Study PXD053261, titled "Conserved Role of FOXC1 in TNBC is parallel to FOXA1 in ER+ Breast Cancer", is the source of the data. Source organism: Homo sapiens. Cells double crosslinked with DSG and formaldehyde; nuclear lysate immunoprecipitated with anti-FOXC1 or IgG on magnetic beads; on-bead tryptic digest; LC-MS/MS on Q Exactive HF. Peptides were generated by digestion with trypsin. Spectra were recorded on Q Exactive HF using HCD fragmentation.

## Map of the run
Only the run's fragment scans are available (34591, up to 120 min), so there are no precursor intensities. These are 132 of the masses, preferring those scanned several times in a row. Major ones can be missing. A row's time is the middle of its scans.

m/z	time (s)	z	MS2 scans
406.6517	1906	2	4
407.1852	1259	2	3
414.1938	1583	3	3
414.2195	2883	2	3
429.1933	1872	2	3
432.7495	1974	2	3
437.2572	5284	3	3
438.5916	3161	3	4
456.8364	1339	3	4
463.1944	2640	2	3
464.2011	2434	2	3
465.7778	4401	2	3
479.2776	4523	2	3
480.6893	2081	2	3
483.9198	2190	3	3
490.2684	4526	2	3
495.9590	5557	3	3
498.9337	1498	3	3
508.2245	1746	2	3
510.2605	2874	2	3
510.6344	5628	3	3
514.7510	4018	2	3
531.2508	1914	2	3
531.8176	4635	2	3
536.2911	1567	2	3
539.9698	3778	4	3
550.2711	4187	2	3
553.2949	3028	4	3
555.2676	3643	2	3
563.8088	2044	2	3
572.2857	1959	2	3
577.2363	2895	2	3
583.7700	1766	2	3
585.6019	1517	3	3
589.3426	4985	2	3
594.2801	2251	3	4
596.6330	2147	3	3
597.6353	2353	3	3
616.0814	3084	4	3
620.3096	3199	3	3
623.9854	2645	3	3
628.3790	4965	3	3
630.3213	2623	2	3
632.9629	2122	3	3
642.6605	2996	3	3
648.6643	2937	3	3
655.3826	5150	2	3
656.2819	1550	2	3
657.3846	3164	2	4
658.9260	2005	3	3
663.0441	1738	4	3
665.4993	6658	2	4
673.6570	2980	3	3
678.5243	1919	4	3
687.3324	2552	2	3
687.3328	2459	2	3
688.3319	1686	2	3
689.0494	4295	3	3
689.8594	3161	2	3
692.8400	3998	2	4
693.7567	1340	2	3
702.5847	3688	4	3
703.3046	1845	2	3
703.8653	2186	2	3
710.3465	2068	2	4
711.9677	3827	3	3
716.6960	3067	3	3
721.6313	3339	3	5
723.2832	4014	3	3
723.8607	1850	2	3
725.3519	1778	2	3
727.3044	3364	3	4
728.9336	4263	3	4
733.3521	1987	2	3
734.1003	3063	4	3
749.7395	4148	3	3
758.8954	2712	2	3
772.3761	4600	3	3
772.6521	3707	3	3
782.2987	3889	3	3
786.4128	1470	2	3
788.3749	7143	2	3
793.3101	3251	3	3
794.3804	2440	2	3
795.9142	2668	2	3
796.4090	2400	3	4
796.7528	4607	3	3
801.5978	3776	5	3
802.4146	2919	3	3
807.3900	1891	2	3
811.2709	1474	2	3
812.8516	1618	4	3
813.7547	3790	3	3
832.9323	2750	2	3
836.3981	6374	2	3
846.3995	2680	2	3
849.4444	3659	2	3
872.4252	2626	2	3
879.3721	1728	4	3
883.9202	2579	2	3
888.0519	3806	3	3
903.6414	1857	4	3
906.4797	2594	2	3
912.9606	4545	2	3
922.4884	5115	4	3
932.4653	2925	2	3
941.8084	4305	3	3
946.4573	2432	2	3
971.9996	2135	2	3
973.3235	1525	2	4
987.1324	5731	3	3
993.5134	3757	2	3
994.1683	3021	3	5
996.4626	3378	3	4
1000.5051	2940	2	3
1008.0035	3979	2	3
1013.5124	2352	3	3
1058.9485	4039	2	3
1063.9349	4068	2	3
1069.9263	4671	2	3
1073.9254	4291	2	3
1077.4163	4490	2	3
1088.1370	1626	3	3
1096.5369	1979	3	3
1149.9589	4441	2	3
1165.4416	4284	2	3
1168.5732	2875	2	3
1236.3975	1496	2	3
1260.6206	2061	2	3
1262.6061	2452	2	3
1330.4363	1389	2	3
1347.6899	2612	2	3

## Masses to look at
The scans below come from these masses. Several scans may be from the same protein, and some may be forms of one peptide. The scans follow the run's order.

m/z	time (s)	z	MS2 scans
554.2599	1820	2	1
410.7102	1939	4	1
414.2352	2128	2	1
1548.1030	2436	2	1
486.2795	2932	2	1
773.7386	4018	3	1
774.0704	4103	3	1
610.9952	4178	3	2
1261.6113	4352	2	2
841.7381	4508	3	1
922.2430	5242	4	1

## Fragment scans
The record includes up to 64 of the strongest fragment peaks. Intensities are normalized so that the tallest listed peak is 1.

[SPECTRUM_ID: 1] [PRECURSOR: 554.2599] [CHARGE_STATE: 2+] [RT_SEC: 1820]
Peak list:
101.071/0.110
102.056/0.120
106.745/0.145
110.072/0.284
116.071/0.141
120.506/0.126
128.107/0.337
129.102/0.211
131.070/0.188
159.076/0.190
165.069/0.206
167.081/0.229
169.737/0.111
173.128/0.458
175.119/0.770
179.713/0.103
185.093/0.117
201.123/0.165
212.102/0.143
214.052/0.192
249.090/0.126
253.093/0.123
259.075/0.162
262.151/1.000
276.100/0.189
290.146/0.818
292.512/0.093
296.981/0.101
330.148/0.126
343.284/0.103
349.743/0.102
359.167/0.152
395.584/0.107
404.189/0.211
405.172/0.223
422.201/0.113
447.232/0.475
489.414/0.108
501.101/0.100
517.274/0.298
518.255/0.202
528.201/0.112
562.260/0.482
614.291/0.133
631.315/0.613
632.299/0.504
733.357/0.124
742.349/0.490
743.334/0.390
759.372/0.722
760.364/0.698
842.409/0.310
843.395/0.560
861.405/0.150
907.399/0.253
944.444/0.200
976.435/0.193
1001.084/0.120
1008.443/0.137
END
Rank 1: VTM[Oxidation]QNLN[Deamidated]DR - moderate, 70%; else VTM[Oxidation]QN[Deamidated]LNDR - very weak, 15%; else VTM[Oxidation]Q[Deamidated]NLNDR - very weak, 10%
The peaks do not settle the modification site.
From: Keratin, type I cytoskeletal 10 (KRT10, P13645) (or a close relative), a common contaminant
Peak assignments (best match): {"y2": 290.146, "y1": 175.119, "y6": 760.364, "y7-64": 843.395, "y5": 632.299, "y6-18": 742.349, "a2": 173.128, "y6-17": 743.334, "y7": 907.399, "y3": 405.172, "y4": 518.255, "y8-64": 944.444, "b2": 201.123, "y8": 1008.443, "y5-18": 614.291, "b3-18": 330.148, "Q immonium": 101.071}

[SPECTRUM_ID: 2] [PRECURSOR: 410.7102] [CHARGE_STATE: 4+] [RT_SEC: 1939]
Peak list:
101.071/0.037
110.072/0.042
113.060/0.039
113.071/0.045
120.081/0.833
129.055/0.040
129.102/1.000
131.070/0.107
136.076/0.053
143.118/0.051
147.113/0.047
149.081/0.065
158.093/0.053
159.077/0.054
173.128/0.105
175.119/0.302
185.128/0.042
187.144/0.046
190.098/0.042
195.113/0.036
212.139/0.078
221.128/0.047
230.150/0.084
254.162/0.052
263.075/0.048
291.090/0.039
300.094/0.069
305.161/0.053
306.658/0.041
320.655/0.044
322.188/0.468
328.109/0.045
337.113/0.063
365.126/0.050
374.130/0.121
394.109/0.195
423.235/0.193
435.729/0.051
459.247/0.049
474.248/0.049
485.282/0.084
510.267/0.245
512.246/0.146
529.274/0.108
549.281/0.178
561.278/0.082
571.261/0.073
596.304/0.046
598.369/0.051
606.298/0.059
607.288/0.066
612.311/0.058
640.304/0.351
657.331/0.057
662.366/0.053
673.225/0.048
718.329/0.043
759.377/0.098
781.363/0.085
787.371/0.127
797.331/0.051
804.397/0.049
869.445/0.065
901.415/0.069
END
Rank 1: TKPREEQFNSTFR - very strong, 98%
From: Immunoglobulin heavy constant gamma 2 (IGHG2, P01859)
Peak assignments: {"F immonium": 120.081, "y2": 322.188, "internal-PREEQ": 640.304, "y1": 175.119, "y4": 510.267, "y3": 423.235, "internal-PREE": 512.246, "internal-PREEQF": 787.371, "b2": 230.150, "b2-18": 212.139, "y5-17": 607.288, "b7": 869.445, "y5-18": 606.298, "y1-17": 158.093, "y2-17": 305.161, "Q immonium": 101.071}

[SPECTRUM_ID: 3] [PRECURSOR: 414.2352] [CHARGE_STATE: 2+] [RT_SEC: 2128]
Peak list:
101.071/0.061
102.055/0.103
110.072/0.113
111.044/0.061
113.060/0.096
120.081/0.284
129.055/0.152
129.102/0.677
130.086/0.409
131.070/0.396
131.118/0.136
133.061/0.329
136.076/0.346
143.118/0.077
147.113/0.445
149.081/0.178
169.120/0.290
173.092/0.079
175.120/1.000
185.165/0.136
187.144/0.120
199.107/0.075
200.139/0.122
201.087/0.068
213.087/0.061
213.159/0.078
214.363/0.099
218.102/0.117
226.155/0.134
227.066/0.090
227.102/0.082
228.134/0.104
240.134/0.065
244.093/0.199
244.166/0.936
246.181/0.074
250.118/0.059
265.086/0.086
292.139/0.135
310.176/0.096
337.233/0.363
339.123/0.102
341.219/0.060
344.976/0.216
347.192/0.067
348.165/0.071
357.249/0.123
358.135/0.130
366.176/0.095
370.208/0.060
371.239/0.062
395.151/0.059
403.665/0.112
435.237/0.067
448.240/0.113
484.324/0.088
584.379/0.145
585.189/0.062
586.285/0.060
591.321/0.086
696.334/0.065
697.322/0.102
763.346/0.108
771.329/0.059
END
Rank 1: DQNILPK - very strong, 98%
From: Coiled-coil domain-containing protein 15 (CCDC15, Q0P6D6)
Peak assignments: {"y2": 244.166, "y1-18": 129.102, "y1": 147.113, "y1-17": 130.086, "b2": 244.093, "y5": 584.379, "y2-18": 226.155, "b3": 358.135, "y3": 357.249, "b2-17": 227.066, "Q immonium": 101.071, "internal-NIL": 341.219}

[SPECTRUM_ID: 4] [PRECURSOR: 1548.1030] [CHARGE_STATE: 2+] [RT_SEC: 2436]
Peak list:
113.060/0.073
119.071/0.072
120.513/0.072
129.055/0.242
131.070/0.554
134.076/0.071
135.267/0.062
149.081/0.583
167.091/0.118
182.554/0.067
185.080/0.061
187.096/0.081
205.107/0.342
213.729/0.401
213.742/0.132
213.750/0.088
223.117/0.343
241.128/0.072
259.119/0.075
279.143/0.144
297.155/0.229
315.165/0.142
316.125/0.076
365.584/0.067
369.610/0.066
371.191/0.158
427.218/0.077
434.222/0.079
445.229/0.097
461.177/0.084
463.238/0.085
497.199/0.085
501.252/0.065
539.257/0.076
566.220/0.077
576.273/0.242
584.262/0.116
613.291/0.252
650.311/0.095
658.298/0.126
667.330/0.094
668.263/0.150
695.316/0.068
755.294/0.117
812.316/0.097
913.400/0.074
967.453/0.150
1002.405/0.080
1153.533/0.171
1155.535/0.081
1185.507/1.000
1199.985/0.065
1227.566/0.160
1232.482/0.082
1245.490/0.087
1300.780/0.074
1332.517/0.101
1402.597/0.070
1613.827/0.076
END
Rank 1: GGSGGSHGGGSGFGGESGGSYGGGEEASGSGGGYGGGSG - weak, 60%; else something else - weak, 40%
From: Keratin, type I cytoskeletal 9 (KRT9, P35527) (or a close relative), a common contaminant, if the peptide is right
Peak assignments: {"y9": 668.263, "y10": 755.294, "b17": 1332.517, "y11": 812.316, "b16": 1245.490, "y6": 497.199, "b13": 1002.405, "b5": 316.125}

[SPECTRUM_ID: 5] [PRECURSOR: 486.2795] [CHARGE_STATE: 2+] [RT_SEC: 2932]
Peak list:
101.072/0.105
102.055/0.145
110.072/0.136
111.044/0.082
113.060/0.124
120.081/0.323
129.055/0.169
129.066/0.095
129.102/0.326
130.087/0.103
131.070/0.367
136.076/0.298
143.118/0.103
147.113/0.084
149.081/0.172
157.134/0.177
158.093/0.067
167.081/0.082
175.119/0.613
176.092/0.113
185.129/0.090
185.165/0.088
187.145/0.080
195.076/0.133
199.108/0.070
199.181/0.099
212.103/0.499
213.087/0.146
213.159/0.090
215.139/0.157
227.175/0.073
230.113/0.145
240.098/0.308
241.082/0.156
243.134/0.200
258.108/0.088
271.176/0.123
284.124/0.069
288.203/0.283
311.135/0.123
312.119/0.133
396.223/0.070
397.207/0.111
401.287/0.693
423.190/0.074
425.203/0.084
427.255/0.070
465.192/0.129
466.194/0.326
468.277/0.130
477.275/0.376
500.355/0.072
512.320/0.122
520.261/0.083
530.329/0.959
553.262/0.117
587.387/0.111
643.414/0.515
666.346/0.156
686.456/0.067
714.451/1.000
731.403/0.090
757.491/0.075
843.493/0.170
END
Rank 1: EQAIELLR - strong, 90%; else QEAIELLR - very weak, 5%
The order of two neighbouring residues is in doubt.
From: Tensin-4 (TNS4, Q8IZW8)
Peak assignments (best match): {"y6": 714.451, "y4": 530.329, "y3": 401.287, "y1": 175.119, "y5": 643.414, "precursor-18^2": 477.275, "b2-18": 240.098, "y2": 288.203, "internal-IE": 243.134, "internal-AI-28": 157.134, "internal-IE-28": 215.139, "b2-17": 241.082, "b6-18": 666.346, "a1": 102.055, "a2": 230.113, "b3-17": 312.119, "b3-18": 311.135, "y2-17": 271.176, "y4-18": 512.320, "b5-18": 553.262, "Q immonium": 101.072, "internal-LL-28": 199.181, "internal-AI": 185.129, "b2": 258.108, "b4-17": 425.203, "internal-LL": 227.175, "internal-AIEL": 427.255, "y1-17": 158.093}

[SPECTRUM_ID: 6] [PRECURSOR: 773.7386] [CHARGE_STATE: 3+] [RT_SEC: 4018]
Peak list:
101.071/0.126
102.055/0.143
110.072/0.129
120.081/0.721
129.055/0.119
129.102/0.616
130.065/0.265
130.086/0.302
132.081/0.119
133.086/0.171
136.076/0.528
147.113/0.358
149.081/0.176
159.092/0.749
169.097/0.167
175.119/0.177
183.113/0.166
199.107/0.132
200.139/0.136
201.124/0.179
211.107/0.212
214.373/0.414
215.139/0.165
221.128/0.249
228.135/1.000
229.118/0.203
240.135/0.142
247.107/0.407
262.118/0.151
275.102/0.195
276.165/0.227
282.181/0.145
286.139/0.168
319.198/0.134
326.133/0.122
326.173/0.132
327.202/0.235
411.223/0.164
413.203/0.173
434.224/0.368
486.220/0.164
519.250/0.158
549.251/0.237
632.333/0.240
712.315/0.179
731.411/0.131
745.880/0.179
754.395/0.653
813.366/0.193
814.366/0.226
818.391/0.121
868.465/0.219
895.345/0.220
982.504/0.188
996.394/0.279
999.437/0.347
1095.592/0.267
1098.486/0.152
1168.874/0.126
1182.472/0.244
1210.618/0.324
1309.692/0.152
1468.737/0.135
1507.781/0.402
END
Rank 1: LNVEVDAAPTVDLNHVLNETR - very strong, 99%
Peak assignments: {"b2": 228.135, "y13^2": 754.395, "y13": 1507.781, "y10": 1210.618, "y9": 1095.592, "y5": 632.333, "b3": 327.202, "y2": 276.165, "y7": 868.465, "b2-17": 211.107, "y8": 982.504, "y13-17^2": 745.880, "y1": 175.119, "internal-PTVD": 413.203, "internal-VDA": 286.139, "y4": 519.250, "y11": 1309.692, "E immonium": 102.055, "internal-AAP": 240.135, "a2": 200.139, "y6": 731.411, "H immonium": 110.072}

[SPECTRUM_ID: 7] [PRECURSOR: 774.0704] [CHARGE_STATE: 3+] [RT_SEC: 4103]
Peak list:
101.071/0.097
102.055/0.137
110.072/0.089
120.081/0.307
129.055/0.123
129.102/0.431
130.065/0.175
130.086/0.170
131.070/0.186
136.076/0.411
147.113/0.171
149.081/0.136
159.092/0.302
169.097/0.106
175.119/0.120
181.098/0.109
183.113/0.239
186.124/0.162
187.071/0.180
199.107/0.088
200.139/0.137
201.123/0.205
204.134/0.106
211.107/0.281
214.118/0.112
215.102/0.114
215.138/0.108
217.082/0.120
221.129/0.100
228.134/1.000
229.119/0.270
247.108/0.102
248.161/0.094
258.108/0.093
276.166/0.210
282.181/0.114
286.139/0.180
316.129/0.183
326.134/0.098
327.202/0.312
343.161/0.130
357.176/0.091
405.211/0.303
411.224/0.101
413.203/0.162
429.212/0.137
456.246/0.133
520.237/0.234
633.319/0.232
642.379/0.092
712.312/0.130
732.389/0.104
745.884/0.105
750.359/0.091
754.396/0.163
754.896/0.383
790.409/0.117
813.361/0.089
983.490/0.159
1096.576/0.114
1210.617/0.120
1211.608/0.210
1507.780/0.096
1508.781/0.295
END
Compared with scan 6, the neutral mass is about 1.00 Da heavier. The peaks in common include that scan's b2, b3, y1 and y2. Moved by the same mass: that scan's y4 to 520.237, y5 to 633.319, y6 to 732.389, y8 to 983.490, y9 to 1096.576.
Rank 1: LNVEVDAAPTVDLNHVLN[Deamidated]ETR - very strong, 99%
Peak assignments: {"b2": 228.134, "y13^2": 754.896, "b3": 327.202, "y3": 405.211, "y13": 1508.781, "b2-17": 211.107, "y4": 520.237, "y5": 633.319, "y2": 276.166, "y10": 1211.608, "internal-VDA": 286.139, "internal-PTVD": 413.203, "y8": 983.490, "a2": 200.139, "E immonium": 102.055, "b4": 456.246, "internal-NVE": 343.161, "y1": 175.119, "y14^2": 790.409, "y9": 1096.576, "y13-18^2": 745.884, "y6": 732.389, "internal-DAA": 258.108, "internal-VDAA": 357.176, "H immonium": 110.072}

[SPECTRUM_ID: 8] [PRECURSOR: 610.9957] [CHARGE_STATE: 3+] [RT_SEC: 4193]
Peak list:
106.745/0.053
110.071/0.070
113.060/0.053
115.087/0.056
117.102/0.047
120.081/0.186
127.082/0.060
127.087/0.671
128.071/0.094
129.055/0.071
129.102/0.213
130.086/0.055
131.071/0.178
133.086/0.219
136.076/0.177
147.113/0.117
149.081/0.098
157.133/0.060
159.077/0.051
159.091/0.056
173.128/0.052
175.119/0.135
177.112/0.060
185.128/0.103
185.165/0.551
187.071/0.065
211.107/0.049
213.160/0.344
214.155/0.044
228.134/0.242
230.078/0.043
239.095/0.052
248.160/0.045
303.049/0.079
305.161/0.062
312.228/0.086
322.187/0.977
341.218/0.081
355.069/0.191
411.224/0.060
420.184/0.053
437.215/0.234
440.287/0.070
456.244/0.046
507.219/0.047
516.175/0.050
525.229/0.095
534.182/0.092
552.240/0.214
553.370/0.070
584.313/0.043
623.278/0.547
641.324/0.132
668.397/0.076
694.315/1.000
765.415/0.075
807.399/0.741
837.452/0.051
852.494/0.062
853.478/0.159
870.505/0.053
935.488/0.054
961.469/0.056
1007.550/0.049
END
Rank 1: VILEIDNARLAADDFR - very strong, 99%
From: Keratin, type I cytoskeletal 15 (KRT15, P19012) (or a close relative), a common contaminant
Peak assignments: {"y6": 694.315, "y2": 322.187, "y7": 807.399, "a2": 185.165, "y5": 623.278, "b2": 213.160, "y3": 437.215, "y4": 552.240, "F immonium": 120.081, "y1": 175.119, "internal-LA": 185.128, "internal-AD": 187.071, "y2-17": 305.161, "internal-LA-28": 157.133, "y3-17": 420.184, "internal-AD-28": 159.077, "b9-17": 1007.550, "internal-DN": 230.078}

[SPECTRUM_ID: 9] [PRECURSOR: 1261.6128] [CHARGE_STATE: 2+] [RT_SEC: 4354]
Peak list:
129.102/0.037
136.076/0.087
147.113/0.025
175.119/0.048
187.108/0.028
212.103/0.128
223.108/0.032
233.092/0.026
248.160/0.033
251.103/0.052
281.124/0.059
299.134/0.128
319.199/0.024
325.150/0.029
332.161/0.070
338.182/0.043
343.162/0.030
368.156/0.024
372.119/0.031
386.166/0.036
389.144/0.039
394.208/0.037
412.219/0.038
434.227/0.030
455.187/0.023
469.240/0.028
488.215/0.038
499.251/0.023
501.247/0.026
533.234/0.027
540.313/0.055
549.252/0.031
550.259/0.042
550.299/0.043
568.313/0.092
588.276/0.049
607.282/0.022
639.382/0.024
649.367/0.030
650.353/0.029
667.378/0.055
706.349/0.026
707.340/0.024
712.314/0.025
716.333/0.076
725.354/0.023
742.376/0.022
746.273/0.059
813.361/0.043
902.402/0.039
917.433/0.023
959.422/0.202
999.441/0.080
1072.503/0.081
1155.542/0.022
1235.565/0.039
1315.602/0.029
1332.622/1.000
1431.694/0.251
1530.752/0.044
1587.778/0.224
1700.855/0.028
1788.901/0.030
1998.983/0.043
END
Rank 1: YSVSSPNSLGVVPYLGGEQSYYR - very strong, 99%
From: Forkhead box protein C1 (FOXC1, Q12948)
Peak assignments: {"y11": 1332.622, "y12": 1431.694, "y14": 1587.778, "y8": 959.422, "internal-PN": 212.103, "internal-SPN": 299.134, "Y immonium": 136.076, "y9": 1072.503, "y5": 716.333, "b3-18": 332.161, "internal-SPN-18": 281.124, "b2": 251.103, "y4": 588.276, "y1": 175.119, "y13": 1530.752, "y2": 338.182, "y18": 1998.983, "y10": 1235.565, "y7": 902.402, "internal-PNSL": 412.219, "internal-SSPN": 386.166, "a2": 223.108, "b18-18": 1788.901, "y11-17": 1315.602, "internal-SV": 187.108, "internal-PNSLG": 469.240, "y15": 1700.855, "y3": 501.247, "b2-18": 233.092, "y12-18^2": 707.340, "b9-18": 917.433}

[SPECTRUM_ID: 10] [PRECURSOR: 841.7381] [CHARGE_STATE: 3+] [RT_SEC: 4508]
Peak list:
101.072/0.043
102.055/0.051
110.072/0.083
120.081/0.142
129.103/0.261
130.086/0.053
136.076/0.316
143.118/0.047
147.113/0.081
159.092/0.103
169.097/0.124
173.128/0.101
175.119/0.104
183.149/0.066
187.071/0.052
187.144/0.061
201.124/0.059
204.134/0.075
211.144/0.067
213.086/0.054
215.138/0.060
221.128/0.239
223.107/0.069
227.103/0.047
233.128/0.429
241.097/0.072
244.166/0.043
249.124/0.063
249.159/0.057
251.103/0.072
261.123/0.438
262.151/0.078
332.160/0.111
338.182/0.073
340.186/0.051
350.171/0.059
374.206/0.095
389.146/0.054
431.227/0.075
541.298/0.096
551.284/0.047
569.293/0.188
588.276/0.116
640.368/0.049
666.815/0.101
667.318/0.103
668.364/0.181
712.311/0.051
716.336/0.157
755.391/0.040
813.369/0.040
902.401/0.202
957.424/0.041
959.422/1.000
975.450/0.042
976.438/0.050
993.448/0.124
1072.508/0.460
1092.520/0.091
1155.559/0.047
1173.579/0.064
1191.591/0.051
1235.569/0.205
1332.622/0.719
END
Against scan 9, this peptide measures about 0.98 Da heavier. Shared peaks include scan 9's y2, y4, y5, y7, y8, y9, y10 and y11.
Rank 1: YSVSSPN[Deamidated]SLGVVPYLGGEQSYYR - strong, 90%
From: Forkhead box protein C1 (FOXC1, Q12948)
Peak assignments: {"y8": 959.422, "y11": 1332.622, "y9": 1072.508, "internal-PY": 261.123, "internal-PY-28": 233.128, "Y immonium": 136.076, "y10": 1235.569, "y7": 902.401, "internal-PN[Deamidated]SLGV": 569.293, "y5": 716.336, "b10": 993.448, "y4": 588.276, "b3-18": 332.160, "y1": 175.119, "y11^2 13C": 667.318, "y11^2": 666.815, "internal-SL-28": 173.128, "internal-PYL": 374.206, "b11": 1092.520, "internal-PYLG": 431.227, "y2": 338.182, "b2": 251.103, "a2": 223.107, "b12-18": 1173.579, "internal-SL": 201.124, "b3": 350.171, "internal-PN[Deamidated]": 213.086, "internal-GE": 187.071, "E immonium": 102.055, "b12": 1191.591, "Q immonium": 101.072, "b10-18": 975.450}

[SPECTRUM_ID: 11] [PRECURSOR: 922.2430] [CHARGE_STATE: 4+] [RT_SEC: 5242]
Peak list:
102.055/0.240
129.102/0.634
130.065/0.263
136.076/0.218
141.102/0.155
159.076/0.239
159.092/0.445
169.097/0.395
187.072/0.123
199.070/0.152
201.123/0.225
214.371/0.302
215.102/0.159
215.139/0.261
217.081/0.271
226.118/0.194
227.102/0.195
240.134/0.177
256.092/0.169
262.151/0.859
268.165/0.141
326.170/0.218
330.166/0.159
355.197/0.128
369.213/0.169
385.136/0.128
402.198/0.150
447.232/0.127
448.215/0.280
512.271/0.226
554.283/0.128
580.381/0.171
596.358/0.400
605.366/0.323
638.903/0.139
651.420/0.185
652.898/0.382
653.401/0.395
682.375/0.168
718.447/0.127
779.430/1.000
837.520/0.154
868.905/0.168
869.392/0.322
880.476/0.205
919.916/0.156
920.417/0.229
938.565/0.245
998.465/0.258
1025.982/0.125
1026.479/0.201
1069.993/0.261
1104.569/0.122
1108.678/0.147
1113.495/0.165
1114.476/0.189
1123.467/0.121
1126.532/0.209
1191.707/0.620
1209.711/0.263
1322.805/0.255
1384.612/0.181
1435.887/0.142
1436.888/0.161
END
Rank 1: none found

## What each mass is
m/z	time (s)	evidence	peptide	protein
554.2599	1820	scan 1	VTM[Oxidation]QNLN[Deamidated]DR (site uncertain)	KRT10 (or a close relative), a contaminant
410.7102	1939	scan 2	TKPREEQFNSTFR	IGHG2
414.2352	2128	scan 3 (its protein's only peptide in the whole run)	DQNILPK	CCDC15 (rests on one peptide)
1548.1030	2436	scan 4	GGSGGSHGGGSGFGGESGGSYGGGEEASGSGGGYGGGSG (uncertain)	KRT9 (or a close relative), a contaminant, if the peptide is right
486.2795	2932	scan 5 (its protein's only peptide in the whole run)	EQAIELLR	TNS4 (rests on one peptide)
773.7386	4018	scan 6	LNVEVDAAPTVDLNHVLNETR	-
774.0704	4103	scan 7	LNVEVDAAPTVDLNHVLN[Deamidated]ETR	-
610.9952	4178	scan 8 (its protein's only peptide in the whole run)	VILEIDNARLAADDFR	KRT15 (or a close relative), a contaminant (rests on one peptide)
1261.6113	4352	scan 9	YSVSSPNSLGVVPYLGGEQSYYR	FOXC1
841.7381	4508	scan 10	YSVSSPN[Deamidated]SLGVVPYLGGEQSYYR	FOXC1
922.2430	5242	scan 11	unlabelled	-